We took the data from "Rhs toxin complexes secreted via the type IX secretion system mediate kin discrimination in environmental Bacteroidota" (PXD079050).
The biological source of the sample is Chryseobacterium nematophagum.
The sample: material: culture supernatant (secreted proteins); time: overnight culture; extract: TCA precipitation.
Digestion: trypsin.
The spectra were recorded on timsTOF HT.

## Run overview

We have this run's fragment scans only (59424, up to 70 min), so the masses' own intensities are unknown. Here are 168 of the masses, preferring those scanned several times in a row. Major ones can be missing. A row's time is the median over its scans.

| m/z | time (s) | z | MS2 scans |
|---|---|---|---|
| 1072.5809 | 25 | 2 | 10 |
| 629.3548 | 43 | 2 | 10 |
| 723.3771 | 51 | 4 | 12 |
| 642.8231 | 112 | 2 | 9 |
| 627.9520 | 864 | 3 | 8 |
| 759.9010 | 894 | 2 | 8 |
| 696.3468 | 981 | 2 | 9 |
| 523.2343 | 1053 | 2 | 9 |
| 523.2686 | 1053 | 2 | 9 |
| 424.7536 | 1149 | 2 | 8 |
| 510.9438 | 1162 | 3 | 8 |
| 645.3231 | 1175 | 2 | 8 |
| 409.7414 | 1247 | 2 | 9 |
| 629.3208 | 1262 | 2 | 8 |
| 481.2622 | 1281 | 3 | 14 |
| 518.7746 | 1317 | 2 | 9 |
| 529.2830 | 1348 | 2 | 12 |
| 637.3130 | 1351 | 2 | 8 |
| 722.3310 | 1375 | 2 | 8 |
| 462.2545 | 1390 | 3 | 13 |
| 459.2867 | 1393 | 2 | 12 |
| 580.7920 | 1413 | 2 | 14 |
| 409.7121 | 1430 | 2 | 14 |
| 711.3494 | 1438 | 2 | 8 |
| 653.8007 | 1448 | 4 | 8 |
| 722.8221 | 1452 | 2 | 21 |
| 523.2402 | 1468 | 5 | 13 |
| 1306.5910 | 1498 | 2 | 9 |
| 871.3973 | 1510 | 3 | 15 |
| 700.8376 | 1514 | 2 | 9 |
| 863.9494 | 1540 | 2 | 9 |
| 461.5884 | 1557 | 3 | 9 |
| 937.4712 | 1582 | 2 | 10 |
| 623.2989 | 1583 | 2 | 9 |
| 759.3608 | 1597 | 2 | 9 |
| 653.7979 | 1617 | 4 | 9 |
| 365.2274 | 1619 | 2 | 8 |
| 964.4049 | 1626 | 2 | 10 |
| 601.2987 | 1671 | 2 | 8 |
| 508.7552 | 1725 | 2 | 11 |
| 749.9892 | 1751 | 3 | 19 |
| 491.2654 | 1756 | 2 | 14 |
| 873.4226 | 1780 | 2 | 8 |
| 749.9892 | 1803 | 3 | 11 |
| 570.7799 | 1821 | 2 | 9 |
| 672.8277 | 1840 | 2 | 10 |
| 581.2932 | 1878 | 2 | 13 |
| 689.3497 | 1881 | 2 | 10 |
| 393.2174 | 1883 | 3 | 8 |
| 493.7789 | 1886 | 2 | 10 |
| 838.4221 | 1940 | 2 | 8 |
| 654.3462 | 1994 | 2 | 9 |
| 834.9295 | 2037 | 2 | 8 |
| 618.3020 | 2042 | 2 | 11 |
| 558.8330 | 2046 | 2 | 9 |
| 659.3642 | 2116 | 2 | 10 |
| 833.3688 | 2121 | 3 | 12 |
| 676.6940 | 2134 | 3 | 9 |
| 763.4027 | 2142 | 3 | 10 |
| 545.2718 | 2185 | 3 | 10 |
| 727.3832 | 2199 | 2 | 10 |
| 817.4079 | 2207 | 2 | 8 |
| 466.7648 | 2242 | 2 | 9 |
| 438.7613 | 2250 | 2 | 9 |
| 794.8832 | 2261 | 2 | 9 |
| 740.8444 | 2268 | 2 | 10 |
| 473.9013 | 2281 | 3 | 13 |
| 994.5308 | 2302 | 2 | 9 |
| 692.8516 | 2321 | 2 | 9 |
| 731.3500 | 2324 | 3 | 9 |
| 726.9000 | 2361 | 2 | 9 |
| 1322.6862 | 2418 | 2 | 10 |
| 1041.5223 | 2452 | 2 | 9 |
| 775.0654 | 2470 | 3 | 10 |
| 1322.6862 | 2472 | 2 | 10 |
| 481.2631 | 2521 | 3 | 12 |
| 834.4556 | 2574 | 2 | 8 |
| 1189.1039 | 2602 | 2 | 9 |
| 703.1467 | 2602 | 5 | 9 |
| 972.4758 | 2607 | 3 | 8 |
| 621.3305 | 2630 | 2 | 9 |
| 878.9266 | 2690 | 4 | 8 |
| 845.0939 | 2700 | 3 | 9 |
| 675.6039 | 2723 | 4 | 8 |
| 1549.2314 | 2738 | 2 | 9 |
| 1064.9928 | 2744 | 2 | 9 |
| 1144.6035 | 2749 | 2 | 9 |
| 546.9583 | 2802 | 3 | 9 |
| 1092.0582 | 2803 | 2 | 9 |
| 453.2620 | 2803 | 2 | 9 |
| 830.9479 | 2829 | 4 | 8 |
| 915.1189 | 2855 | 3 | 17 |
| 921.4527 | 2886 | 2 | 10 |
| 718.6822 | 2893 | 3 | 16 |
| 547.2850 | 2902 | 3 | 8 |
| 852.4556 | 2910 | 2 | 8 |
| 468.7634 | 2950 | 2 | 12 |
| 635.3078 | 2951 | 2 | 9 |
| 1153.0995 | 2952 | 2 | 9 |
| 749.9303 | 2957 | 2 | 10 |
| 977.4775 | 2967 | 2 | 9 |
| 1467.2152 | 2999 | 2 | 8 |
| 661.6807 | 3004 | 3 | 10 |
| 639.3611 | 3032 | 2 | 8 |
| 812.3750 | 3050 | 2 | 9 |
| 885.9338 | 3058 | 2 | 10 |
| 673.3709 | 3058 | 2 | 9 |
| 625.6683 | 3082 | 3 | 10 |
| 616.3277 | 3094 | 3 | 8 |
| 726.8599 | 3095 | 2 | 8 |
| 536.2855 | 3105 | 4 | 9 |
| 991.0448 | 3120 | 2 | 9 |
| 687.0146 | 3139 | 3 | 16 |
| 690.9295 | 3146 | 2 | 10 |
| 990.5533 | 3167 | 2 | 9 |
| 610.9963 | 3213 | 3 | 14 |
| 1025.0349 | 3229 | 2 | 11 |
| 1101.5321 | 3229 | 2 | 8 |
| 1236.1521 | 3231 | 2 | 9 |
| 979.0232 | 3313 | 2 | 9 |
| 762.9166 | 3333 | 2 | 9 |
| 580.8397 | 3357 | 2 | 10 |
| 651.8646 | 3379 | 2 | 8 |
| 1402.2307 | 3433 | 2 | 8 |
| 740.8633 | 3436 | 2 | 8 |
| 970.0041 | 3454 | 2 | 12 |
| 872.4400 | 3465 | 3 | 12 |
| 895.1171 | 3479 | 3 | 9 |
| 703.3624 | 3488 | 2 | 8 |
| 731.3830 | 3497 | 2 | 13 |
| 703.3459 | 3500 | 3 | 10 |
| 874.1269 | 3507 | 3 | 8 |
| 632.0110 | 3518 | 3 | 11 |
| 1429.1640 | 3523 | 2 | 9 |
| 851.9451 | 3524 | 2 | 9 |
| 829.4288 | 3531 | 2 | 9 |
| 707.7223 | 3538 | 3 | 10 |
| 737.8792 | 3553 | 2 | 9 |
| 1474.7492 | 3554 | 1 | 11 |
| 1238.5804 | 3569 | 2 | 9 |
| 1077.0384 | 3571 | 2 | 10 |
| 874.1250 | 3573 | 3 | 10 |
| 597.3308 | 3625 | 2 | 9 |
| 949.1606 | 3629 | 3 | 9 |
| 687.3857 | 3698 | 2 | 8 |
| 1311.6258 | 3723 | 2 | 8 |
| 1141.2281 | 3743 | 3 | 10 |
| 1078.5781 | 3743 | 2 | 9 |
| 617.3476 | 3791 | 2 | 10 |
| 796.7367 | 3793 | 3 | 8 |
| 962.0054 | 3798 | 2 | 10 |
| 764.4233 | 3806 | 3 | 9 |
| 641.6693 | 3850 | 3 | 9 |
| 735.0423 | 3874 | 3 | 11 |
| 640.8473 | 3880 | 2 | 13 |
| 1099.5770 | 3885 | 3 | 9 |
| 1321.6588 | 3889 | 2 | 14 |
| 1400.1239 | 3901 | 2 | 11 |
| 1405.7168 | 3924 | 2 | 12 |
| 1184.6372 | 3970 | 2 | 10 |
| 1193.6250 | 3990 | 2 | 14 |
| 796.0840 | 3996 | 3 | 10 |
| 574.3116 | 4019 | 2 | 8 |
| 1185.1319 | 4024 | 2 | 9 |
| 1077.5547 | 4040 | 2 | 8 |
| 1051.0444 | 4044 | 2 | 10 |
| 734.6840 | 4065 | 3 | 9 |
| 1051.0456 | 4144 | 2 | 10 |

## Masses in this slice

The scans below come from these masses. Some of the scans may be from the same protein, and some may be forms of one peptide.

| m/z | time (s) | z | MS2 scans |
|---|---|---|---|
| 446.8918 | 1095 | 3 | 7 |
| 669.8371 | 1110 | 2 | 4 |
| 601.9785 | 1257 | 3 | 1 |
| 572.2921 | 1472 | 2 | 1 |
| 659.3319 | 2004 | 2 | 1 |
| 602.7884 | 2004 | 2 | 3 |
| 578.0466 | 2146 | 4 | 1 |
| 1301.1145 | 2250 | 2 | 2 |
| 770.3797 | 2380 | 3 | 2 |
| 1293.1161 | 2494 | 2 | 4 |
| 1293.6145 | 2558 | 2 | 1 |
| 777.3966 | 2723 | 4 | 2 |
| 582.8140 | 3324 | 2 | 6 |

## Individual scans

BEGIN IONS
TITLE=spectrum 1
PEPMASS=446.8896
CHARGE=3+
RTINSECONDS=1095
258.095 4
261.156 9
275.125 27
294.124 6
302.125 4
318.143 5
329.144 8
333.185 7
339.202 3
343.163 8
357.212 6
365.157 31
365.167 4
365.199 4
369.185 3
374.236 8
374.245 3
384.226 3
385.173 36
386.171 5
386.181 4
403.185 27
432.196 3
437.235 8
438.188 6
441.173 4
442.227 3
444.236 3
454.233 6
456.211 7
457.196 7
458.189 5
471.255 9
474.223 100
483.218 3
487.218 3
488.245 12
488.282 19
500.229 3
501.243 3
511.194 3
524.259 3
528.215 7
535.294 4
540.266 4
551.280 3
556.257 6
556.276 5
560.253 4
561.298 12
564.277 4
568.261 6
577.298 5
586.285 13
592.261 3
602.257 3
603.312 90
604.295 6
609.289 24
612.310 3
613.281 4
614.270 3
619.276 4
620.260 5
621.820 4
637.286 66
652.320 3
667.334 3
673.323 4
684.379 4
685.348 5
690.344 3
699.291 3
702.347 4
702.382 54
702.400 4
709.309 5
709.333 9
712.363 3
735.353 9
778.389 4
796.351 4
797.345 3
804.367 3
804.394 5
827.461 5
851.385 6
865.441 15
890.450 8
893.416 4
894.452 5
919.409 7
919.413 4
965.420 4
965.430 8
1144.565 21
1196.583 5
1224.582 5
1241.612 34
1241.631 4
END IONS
Annotated peaks: 261.156 = y(2)+, 275.125 = b(2)+, 329.144 = int(VDN), 343.163 = int(DNL), 357.212 = y(3)-NH3+, 374.236 = y(3)+, 385.173 = b(3)-H2O+, 403.185 = b(3)+, 442.227 = int(VDNL), 456.211 = b(4)-H2O+, 457.196 = b(4)-NH3+, 471.255 = y(4)-NH3+, 474.223 = b(4)+, 483.218 = b(8)++, 488.282 = y(4)+, 500.229 = int(HQAY), 524.259 = y(9)-NH3++, 586.285 = y(5)-NH3+, 603.312 = y(5)+, 609.289 = a(5)+, 619.276 = b(5)-H2O+, 620.260 = b(5)-NH3+, 637.286 = b(5)+, 684.379 = y(6)-H2O+, 685.348 = y(6)-NH3+, 702.382 = y(6)+, 851.385 = b(7)+, 865.441 = y(7)+, 965.420 = b(8)+
Best match: HHQAYVDNLNK
Reliability: near certain
Also possible: none

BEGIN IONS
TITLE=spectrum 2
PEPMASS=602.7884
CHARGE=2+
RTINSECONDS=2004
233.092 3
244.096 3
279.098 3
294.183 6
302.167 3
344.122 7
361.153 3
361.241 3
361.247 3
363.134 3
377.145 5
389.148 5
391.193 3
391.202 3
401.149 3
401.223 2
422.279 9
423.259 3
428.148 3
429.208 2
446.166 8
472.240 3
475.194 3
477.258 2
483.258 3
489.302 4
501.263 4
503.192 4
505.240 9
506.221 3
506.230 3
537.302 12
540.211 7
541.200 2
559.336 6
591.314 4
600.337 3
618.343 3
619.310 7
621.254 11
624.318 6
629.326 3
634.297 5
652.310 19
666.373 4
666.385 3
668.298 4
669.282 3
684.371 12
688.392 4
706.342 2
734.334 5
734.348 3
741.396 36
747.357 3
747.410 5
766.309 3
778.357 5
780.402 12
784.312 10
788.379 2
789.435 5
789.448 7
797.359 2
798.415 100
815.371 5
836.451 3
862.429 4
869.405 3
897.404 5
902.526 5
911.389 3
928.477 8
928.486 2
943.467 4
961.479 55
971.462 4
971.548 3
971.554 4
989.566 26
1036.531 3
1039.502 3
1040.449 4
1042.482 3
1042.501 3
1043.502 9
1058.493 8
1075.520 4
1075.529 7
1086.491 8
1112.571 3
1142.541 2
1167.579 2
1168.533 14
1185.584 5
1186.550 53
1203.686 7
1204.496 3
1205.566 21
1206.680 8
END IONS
Annotated peaks: 244.096 = b(2)+, 294.183 = y(2)+, 377.145 = int(GGFD), 389.148 = b(3)-H2O+, 391.202 = y(7)-NH3++, 422.279 = y(3)+, 446.166 = b(4)-H2O+, 472.240 = y(8)-H2O++, 503.192 = b(5)-H2O+, 537.302 = y(4)+, 684.371 = y(5)+, 741.396 = y(6)+, 780.402 = y(7)-H2O+, 798.415 = y(7)+, 911.389 = b(8)+, 943.467 = y(8)-H2O+, 961.479 = y(8)+, 1040.449 = b(9)-H2O+, 1058.493 = y(9)-NH3+, 1075.520 = y(9)+
Best match: ENYGGFDKFK
Reliability: near certain
Also possible: none

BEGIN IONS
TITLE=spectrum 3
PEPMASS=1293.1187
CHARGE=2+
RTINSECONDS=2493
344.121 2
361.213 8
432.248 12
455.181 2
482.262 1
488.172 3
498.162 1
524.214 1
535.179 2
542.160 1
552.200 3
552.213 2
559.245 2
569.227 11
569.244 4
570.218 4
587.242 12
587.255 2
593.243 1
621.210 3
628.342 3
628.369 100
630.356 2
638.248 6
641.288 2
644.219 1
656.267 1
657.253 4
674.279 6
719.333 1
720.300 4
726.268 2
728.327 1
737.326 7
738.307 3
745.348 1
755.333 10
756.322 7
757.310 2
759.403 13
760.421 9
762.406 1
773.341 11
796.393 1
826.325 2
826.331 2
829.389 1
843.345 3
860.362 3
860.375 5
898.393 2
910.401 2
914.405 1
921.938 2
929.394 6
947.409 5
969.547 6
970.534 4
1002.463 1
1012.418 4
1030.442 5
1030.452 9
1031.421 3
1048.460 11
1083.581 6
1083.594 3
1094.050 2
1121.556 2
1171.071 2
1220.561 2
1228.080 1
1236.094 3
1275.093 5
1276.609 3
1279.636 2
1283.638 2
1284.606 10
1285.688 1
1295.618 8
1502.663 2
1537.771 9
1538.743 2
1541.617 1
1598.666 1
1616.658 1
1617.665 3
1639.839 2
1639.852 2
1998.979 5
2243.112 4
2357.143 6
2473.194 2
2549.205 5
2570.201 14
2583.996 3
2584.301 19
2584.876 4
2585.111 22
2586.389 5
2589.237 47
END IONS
Annotated peaks: 344.121 = b(3)+, 361.213 = y(3)+, 432.248 = y(4)+, 482.262 = int(PVADV), 488.172 = b(5)+, 559.245 = a(6)+, 569.227 = b(6)-H2O+, 570.218 = b(6)-NH3+, 587.242 = b(6)+, 628.369 = y(6)+, 656.267 = b(7)-H2O+, 657.253 = b(7)-NH3+, 674.279 = b(7)+, 745.348 = a(8)+, 755.333 = b(8)-H2O+, 756.322 = b(8)-NH3+, 759.403 = y(7)+, 773.341 = b(8)+, 843.345 = b(9)-NH3+, 860.375 = b(9)+, 929.394 = b(10)-H2O+, 947.409 = b(10)+, 969.547 = y(9)+, 1030.442 = b(11)-H2O+, 1031.421 = b(11)-NH3+, 1048.460 = b(11)+, 1083.581 = y(10)+, 1121.556 = y(22)++, 1236.094 = y(24)++, 1284.606 = p-NH3++, 1502.663 = b(15)+, 1537.771 = y(14)+, 1598.666 = b(16)-H2O+, 1616.658 = b(16)+, 1617.665 = b(16)+ isotope, 1998.979 = y(19)+, 2357.143 = y(23)+
Best match: NNDGSVSVSSTPNQDNPLMPVADVK
Reliability: near certain
Also possible: none

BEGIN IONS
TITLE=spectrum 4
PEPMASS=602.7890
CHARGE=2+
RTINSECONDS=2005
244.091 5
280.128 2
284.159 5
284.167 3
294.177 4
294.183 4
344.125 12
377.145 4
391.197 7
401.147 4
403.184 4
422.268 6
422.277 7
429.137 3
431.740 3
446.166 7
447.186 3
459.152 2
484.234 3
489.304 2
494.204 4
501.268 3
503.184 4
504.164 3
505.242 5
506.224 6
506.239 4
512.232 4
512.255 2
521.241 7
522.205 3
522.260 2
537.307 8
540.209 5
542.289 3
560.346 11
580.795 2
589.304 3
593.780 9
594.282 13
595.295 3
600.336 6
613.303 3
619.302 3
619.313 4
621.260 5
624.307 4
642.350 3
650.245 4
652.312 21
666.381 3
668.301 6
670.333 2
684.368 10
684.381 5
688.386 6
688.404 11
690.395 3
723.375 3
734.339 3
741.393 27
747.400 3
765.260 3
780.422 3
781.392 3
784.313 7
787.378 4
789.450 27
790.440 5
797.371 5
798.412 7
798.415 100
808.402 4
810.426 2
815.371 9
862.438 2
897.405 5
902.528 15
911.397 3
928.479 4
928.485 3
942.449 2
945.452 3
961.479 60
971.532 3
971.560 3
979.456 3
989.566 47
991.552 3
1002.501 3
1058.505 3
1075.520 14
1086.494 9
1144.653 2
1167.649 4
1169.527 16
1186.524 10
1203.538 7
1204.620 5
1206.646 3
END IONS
Same precursor as scan 2 and at about the same time. Shared peaks include that scan's y(2)+, y(3)+, y(4)+, y(5)+, y(6)+, y(7)+, y(8)+ and y(9)+.
Annotated peaks: 244.091 = b(2)+, 294.183 = y(2)+, 377.145 = int(GGFD), 391.197 = y(7)-NH3++, 422.277 = y(3)+, 446.166 = b(4)-H2O+, 447.186 = b(8)-H2O++, 503.184 = b(5)-H2O+, 504.164 = b(5)-NH3+, 537.307 = y(4)+, 593.780 = p-H2O++, 594.282 = p-NH3++, 650.245 = b(6)-H2O+, 684.368 = y(5)+, 723.375 = y(6)-H2O+, 741.393 = y(6)+, 781.392 = y(7)-NH3+, 798.415 = y(7)+, 911.397 = b(8)+, 961.479 = y(8)+, 1058.505 = y(9)-NH3+, 1075.520 = y(9)+
Best match: ENYGGFDKFK
Reliability: near certain
Also possible: none

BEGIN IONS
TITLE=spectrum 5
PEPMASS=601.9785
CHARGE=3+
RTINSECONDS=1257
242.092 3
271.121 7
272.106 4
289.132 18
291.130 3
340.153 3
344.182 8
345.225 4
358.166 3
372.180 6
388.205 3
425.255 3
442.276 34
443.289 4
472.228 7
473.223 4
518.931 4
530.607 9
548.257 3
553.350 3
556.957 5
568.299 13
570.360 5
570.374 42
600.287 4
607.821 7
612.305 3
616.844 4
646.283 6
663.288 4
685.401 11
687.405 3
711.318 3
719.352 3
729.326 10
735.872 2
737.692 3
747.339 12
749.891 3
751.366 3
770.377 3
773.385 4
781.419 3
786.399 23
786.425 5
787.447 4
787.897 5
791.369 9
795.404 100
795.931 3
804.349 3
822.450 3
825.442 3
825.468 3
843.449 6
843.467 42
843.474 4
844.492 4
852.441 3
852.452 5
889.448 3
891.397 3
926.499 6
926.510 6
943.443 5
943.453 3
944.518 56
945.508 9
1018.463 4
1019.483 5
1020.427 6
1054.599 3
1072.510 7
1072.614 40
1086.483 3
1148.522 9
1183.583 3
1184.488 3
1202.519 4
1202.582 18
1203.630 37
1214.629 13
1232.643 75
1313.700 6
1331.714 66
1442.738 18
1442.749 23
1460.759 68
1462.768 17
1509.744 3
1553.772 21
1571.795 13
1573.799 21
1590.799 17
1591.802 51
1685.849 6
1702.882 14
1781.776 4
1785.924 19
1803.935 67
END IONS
Annotated peaks: 289.132 = int(C[Carbamidomethyl]K), 344.182 = b(3)+, 345.225 = y(3)+, 372.180 = int(IEE), 388.205 = int(VC[Carbamidomethyl]K), 425.255 = y(4)-NH3+, 442.276 = y(4)+, 472.228 = b(8)-H2O++, 473.223 = b(4)+, 530.607 = y(14)+++, 553.350 = y(5)-NH3+, 568.299 = y(15)+++, 570.374 = y(5)+, 607.821 = y(11)-H2O++, 685.401 = y(6)+, 786.399 = y(14)-H2O++, 795.404 = y(14)++, 825.468 = y(8)-H2O+, 843.467 = y(8)+, 926.510 = y(9)-H2O+, 943.453 = b(8)-H2O+, 944.518 = y(9)+, 1054.599 = y(10)-H2O+, 1072.614 = y(10)+, 1214.629 = y(11)-H2O+, 1232.643 = y(11)+, 1313.700 = y(12)-H2O+, 1331.714 = y(12)+, 1442.738 = y(13)-H2O+, 1460.759 = y(13)+, 1571.795 = y(14)-H2O+, 1685.849 = y(15)-NH3+, 1702.882 = y(15)+, 1803.935 = p+
Best match: TIEEVC[Carbamidomethyl]KTGTDKPAVR
Reliability: near certain
Also possible: none

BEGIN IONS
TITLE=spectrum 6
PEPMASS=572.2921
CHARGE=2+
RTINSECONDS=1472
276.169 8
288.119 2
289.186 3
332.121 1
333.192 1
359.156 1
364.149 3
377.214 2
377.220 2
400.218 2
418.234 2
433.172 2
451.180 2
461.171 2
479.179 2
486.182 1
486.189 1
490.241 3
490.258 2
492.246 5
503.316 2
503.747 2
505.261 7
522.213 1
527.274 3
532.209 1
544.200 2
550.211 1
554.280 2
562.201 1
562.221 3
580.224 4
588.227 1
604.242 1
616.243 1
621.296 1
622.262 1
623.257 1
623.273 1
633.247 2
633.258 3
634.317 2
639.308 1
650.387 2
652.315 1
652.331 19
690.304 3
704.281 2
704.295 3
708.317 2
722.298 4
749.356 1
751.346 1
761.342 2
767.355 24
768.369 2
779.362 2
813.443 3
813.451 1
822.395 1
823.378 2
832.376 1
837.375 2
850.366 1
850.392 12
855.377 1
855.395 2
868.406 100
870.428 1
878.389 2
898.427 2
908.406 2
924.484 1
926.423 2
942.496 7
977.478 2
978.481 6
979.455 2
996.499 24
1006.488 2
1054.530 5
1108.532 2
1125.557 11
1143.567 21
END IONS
Annotated peaks: 276.169 = b(2)+, 288.119 = int(SEA), 289.186 = y(3)+, 359.156 = int(SEAA), 364.149 = int(TDF), 377.220 = b(3)+, 400.218 = y(4)-H2O+, 418.234 = y(4)+, 451.180 = int(TDFS), 479.179 = int(DFSE), 490.241 = y(9)-NH3++, 492.246 = b(4)+, 505.261 = y(5)+, 621.296 = b(5)-H2O+, 634.317 = y(6)-H2O+, 639.308 = b(5)+, 652.331 = y(6)+, 749.356 = y(7)-H2O+, 767.355 = y(7)+, 837.375 = b(7)-H2O+, 850.392 = y(8)-H2O+, 855.395 = b(7)+, 868.406 = y(8)+, 898.427 = a(8)+, 908.406 = b(8)-H2O+, 926.423 = b(8)+, 978.481 = y(9)-H2O+, 979.455 = b(9)-H2O+, 996.499 = y(9)+, 1143.567 = p+
Best match: FKTDFSEAAK
Reliability: near certain
Also possible: none

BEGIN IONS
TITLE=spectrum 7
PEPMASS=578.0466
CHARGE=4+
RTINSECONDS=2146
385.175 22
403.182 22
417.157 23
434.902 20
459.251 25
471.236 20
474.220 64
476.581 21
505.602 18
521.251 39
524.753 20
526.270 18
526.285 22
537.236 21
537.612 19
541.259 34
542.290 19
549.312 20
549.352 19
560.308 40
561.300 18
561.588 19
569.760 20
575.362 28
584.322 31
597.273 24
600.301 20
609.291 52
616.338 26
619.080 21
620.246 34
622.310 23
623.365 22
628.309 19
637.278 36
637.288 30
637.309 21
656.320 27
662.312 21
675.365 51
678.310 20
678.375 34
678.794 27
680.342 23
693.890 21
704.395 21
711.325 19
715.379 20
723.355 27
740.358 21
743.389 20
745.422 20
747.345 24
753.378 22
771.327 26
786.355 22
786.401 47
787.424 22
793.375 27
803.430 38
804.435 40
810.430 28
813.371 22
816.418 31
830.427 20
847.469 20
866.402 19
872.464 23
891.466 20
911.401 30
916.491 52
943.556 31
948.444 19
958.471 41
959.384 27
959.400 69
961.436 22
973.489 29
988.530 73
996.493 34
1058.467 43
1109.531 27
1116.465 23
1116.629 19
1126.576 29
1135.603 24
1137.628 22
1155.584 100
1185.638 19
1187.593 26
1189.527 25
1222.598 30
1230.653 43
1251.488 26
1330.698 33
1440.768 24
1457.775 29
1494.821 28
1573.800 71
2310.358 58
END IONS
Compared with scan 1, this peptide measures about 970.51 Da heavier. Shared peaks include that scan's b(3)+, b(4)+ and b(5)+. Shifted by that mass: scan 1's y(5)+ to 1573.800 (y(15)+ here).
Annotated peaks: 385.175 = b(3)-H2O+, 403.182 = b(3)+, 459.251 = y(9)++, 474.220 = b(4)+, 597.273 = b(10)++, 609.291 = a(5)+, 616.338 = y(12)++, 620.246 = b(5)-NH3+, 637.288 = b(5)+, 675.365 = y(7)+, 753.378 = b(13)++, 786.401 = y(8)-H2O+, 961.436 = b(17)++, 988.530 = y(10)+, 1116.629 = y(11)+, 1440.768 = y(14)-H2O+, 1573.800 = y(15)+
Best match: HHQAYVDNLN[Deamidated]KAIEGTELAGK
Reliability: toss-up
Also possible: HHQAYVDN[Deamidated]LNKAIEGTELAGK - toss-up

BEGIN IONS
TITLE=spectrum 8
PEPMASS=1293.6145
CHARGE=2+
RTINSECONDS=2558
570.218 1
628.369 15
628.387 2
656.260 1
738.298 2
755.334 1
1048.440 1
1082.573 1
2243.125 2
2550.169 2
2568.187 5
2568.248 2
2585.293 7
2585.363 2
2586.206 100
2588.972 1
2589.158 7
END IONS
Annotated peaks: 570.218 = b(6)-NH3+, 628.369 = y(6)+, 656.260 = b(7)-H2O+, 755.334 = b(8)-H2O+, 1048.440 = b(11)+
Best match: NNDGSVSVSSTPNQDNPLMPVADVK at M+1
Reliability: toss-up
Also possible: NNDGSVSVSSTPNQ[Deamidated]DNPLMPVADVK - long shot; NNDGSVSVSSTPN[Deamidated]QDNPLMPVADVK - long shot

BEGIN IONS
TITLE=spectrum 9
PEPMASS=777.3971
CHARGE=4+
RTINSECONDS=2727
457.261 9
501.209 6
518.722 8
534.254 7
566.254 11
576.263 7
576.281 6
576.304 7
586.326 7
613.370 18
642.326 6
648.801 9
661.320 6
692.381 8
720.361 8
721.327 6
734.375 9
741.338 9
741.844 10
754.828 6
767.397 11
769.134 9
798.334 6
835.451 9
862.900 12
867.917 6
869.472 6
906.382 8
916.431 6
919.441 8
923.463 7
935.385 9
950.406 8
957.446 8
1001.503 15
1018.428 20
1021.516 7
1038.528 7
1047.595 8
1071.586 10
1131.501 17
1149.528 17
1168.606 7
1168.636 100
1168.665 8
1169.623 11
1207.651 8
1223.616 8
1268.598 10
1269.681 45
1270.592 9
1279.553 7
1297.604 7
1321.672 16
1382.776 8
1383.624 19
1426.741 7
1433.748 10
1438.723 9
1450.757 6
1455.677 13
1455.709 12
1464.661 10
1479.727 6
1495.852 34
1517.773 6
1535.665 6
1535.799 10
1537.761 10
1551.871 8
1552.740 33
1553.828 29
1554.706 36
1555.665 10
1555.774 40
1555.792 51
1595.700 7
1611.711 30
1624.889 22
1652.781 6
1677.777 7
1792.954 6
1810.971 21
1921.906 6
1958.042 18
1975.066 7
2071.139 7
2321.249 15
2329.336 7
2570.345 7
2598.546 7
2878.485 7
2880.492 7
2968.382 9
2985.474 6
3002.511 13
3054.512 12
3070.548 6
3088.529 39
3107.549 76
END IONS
Annotated peaks: 518.722 = b(10)++, 566.254 = b(11)-H2O++, 576.281 = int(LFWE), 576.304 = y(12)-NH3++, 613.370 = y(6)+, 648.801 = b(12)++, 741.844 = b(13)++, 798.334 = b(8)+, 862.900 = b(15)++, 919.441 = b(16)++, 935.385 = b(9)+, 1018.428 = b(10)-H2O+, 1071.586 = y(11)+, 1131.501 = b(11)-H2O+, 1149.528 = b(11)+, 1168.636 = y(12)+, 1269.681 = y(13)+, 1279.553 = b(12)-NH3+, 1382.776 = y(14)+, 1464.661 = b(13)-H2O+, 1495.852 = y(15)+, 1611.711 = b(14)+, 1624.889 = y(16)+, 1792.954 = y(17)-H2O+, 1810.971 = y(17)+, 1921.906 = b(17)-NH3+, 1958.042 = y(18)+, 2071.139 = y(19)+, 2570.345 = y(23)+, 2878.485 = y(27)+
Best match: NNGGGHFNHTLFWEILTPGGSKEPVGNVK
Reliability: near certain
Also possible: none

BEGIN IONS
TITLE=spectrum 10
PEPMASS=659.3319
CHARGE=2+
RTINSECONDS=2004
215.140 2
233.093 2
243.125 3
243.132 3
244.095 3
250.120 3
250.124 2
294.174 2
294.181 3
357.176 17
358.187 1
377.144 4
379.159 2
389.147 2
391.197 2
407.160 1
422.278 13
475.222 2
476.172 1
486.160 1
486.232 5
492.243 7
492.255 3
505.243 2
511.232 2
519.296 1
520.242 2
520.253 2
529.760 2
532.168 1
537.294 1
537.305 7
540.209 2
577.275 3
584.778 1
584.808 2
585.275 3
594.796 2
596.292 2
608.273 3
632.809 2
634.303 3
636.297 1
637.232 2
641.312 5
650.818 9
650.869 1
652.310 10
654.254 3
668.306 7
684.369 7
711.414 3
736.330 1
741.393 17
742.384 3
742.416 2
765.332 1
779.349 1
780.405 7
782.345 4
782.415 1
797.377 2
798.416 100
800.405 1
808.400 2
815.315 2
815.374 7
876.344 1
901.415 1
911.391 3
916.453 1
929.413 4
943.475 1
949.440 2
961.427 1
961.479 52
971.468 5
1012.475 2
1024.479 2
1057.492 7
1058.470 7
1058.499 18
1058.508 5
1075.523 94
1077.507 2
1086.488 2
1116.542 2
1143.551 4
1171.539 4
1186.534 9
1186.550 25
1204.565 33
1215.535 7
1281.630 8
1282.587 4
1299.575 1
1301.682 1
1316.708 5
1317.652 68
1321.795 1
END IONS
Compared with scan 4, this peptide measures about 113.09 Da heavier. The peaks in common include that scan's y(2)+, y(3)+, y(4)+, y(5)+, y(6)+, y(7)+, y(8)+ and y(9)+. Moved by the same mass: that scan's b(2)+ to 357.176 (b(3)+ here), b(8)+ to 1024.479 (b(9)+ here).
Annotated peaks: 215.140 = a(2)+, 243.132 = b(2)+, 244.095 = int(EN), 294.181 = y(2)+, 357.176 = b(3)+, 377.144 = int(GGFD), 391.197 = y(7)-NH3++, 422.278 = y(3)+, 492.243 = a(4)+, 519.296 = y(4)-H2O+, 520.242 = b(4)+, 537.305 = y(4)+, 577.275 = b(10)-H2O++, 650.818 = p-NH3++, 684.369 = y(5)+, 741.393 = y(6)+, 780.405 = y(7)-H2O+, 798.416 = y(7)+, 943.475 = y(8)-H2O+, 961.479 = y(8)+, 1024.479 = b(9)+, 1058.499 = y(9)-NH3+, 1075.523 = y(9)+, 1143.551 = a(10)+, 1171.539 = b(10)+, 1186.550 = y(10)-H2O+, 1204.565 = y(10)+, 1317.652 = p+
Best match: IENYGGFDKFK
Reliability: near certain
Also possible: none

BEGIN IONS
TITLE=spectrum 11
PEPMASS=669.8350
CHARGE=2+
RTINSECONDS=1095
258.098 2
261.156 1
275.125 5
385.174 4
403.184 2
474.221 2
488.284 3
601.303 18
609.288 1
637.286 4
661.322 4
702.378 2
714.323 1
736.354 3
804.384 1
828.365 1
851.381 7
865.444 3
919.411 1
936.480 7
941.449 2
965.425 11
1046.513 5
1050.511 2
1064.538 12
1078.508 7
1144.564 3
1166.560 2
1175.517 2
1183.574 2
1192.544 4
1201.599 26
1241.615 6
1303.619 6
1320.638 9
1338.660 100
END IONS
The same neutral mass as scan 1, at another charge and at about the same time. Shared peaks include scan 1's b(4)+, b(5)+, b(7)+, b(8)+, y(2)+, y(4)+, y(6)+ and y(7)+.
Annotated peaks: 261.156 = y(2)+, 275.125 = b(2)+, 385.174 = b(3)-H2O+, 403.184 = b(3)+, 474.221 = b(4)+, 488.284 = y(4)+, 601.303 = y(10)++, 609.288 = a(5)+, 637.286 = b(5)+, 661.322 = p-NH3++, 702.378 = y(6)+, 736.354 = b(6)+, 851.381 = b(7)+, 865.444 = y(7)+, 936.480 = y(8)+, 965.425 = b(8)+, 1050.511 = a(9)+, 1064.538 = y(9)+, 1078.508 = b(9)+, 1175.517 = b(10)-NH3+, 1192.544 = b(10)+, 1201.599 = y(10)+, 1338.660 = p+
Best match: HHQAYVDNLNK
Reliability: near certain
Also possible: none

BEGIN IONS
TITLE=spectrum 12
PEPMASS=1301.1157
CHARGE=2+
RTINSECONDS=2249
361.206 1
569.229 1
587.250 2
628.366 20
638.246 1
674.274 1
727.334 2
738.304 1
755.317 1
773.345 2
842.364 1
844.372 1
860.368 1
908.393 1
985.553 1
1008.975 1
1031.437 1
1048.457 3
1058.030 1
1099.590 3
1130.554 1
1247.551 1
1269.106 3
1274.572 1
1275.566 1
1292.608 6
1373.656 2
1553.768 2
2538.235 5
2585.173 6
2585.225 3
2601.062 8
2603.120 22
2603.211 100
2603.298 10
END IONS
Against scan 3, the neutral mass is about 15.99 Da heavier. The peaks in common include scan 3's b(6)+, b(7)+, b(8)+, b(9)+, b(11)+, y(3)+ and y(6)+. Moved by the same mass: that scan's y(9)+ to 985.553, y(10)+ to 1099.590, y(14)+ to 1553.768.
Annotated peaks: 361.206 = y(3)+, 569.229 = b(6)-H2O+, 587.250 = b(6)+, 628.366 = y(6)+, 674.274 = b(7)+, 773.345 = b(8)+, 842.364 = b(9)-H2O+, 860.368 = b(9)+, 985.553 = y(9)+, 1031.437 = b(11)-NH3+, 1048.457 = b(11)+, 1099.590 = y(10)+, 1269.106 = p-CH4SO++, 1292.608 = p-NH3++, 1553.768 = y(14)+
Best match: NNDGSVSVSSTPNQDNPLM[Oxidation]PVADVK
Reliability: very likely
Also possible: none

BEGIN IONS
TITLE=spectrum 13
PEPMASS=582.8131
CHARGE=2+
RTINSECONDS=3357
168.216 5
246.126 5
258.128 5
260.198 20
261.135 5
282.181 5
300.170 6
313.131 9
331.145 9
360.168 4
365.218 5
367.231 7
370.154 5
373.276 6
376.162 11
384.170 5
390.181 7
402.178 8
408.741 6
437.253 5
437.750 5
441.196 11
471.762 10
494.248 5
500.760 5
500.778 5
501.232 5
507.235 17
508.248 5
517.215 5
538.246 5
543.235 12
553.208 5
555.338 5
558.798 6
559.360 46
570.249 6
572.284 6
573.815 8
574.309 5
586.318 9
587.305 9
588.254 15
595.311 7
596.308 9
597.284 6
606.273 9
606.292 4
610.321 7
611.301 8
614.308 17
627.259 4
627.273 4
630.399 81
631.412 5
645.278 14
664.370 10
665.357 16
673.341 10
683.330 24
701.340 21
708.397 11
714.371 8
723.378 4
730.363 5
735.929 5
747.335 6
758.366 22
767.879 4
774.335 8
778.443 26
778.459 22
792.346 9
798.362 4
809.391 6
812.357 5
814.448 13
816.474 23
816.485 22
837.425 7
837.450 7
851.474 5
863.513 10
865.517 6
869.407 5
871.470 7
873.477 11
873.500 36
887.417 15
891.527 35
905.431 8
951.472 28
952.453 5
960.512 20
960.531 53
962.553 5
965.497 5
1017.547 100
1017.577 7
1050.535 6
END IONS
Annotated peaks: 260.198 = y(2)+, 300.170 = int(WL), 402.178 = int(SGWA), 408.741 = y(6)++, 437.253 = y(7)++, 471.762 = y(8)-H2O++, 500.760 = y(9)-NH3++, 517.215 = b(5)-H2O+, 559.360 = y(4)+, 573.815 = p-H2O++, 588.254 = b(6)-H2O+, 606.273 = b(6)+, 630.399 = y(5)+, 774.335 = b(7)-H2O+, 792.346 = b(7)+, 816.474 = y(6)+, 873.500 = y(7)+, 887.417 = b(8)-H2O+, 905.431 = b(8)+, 960.531 = y(8)+, 1017.547 = y(9)+
Best match: FGSGWAWLIK
Reliability: near certain
Also possible: none

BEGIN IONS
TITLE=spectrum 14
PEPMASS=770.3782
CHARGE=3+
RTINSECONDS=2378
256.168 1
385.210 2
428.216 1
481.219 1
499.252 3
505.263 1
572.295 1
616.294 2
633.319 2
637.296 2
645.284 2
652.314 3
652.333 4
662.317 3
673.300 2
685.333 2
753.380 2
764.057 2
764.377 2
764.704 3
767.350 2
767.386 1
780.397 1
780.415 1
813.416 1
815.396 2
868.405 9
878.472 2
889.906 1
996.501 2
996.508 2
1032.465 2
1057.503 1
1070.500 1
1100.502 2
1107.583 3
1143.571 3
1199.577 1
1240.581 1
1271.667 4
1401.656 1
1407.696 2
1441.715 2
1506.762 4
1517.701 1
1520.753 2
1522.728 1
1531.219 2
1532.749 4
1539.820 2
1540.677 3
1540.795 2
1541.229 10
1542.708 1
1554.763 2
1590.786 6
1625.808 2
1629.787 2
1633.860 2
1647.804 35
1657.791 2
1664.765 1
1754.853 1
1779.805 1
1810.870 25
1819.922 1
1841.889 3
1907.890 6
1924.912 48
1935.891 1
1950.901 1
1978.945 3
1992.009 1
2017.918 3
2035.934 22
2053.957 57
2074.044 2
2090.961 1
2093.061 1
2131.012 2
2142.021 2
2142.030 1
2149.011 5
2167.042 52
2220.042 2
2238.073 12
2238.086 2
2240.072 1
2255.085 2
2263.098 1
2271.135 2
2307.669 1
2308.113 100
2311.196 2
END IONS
Relative to scan 6, the neutral mass is about 1165.54 Da heavier. The peaks in common include scan 6's y(5)+, y(6)+, y(8)+ and y(9)+. Moved by the same mass: that scan's b(2)+ to 1441.715 (b(13)+ here), b(4)+ to 1657.791 (b(15)+ here).
Annotated peaks: 256.168 = b(3)+, 385.210 = b(4)+, 428.216 = int(AIEN), 499.252 = b(5)+, 505.263 = y(5)+, 572.295 = y(10)++, 645.284 = b(6)-NH3+, 652.333 = y(6)+, 662.317 = b(6)+, 685.333 = y(12)-NH3++, 764.377 = p-H2O+++, 764.704 = p-NH3+++, 767.386 = y(13)++, 815.396 = y(15)-H2O++, 868.405 = y(8)+, 996.501 = y(9)+, 1143.571 = y(10)+, 1271.667 = y(11)+, 1441.715 = b(13)+, 1590.786 = y(14)+, 1629.787 = y(15)-H2O+, 1647.804 = y(15)+, 1657.791 = b(15)+, 1810.870 = y(16)+, 1907.890 = y(17)-NH3+, 1924.912 = y(17)+, 2035.934 = y(18)-H2O+, 2053.957 = y(18)+, 2167.042 = y(19)+, 2238.073 = y(20)+
Best match: AAIENYGGFDKFKTDFSEAAK
Reliability: near certain
Also possible: none

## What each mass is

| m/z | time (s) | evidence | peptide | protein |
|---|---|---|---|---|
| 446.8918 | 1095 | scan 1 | HHQAYVDNLNK | Superoxide dismutase (A0A3M7LE33) |
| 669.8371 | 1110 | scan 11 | HHQAYVDNLNK | Superoxide dismutase (A0A3M7LE33) |
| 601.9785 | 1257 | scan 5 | TIEEVC[Carbamidomethyl]KTGTDKPAVR | Superoxide dismutase (A0A3M7LE33) |
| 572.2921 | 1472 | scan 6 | FKTDFSEAAK | Superoxide dismutase (A0A3M7LE33) |
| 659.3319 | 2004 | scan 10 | IENYGGFDKFK | Superoxide dismutase (A0A3M7LE33) |
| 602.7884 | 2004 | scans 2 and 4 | ENYGGFDKFK | Superoxide dismutase (A0A3M7LE33) |
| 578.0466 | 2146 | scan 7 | HHQAYVDNLN[Deamidated]KAIEGTELAGK (site uncertain) | Superoxide dismutase (A0A3M7LE33) |
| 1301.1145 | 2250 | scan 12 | NNDGSVSVSSTPNQDNPLM[Oxidation]PVADVK | Superoxide dismutase (A0A3M7LE33) |
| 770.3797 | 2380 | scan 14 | AAIENYGGFDKFKTDFSEAAK | Superoxide dismutase (A0A3M7LE33) |
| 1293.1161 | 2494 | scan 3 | NNDGSVSVSSTPNQDNPLMPVADVK | Superoxide dismutase (A0A3M7LE33) |
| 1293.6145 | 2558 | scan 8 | NNDGSVSVSSTPNQDNPLMPVADVK at M+1 (only a guess) | Superoxide dismutase (A0A3M7LE33), if the peptide is right |
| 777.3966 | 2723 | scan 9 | NNGGGHFNHTLFWEILTPGGSKEPVGNVK | Superoxide dismutase (A0A3M7LE33) |
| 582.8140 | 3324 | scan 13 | FGSGWAWLIK | Superoxide dismutase (A0A3M7LE33) |

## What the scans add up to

- Scans 1, 2, 3, 4, 5, 6, 7, 9, 10, 11, 12, 13 and 14: 10 peptides of Superoxide dismutase (D1632_03205, A0A3M7LE33). These scans cover residues 31-117 and 120-154 of its 198 residues. Scan 8 may belong here too.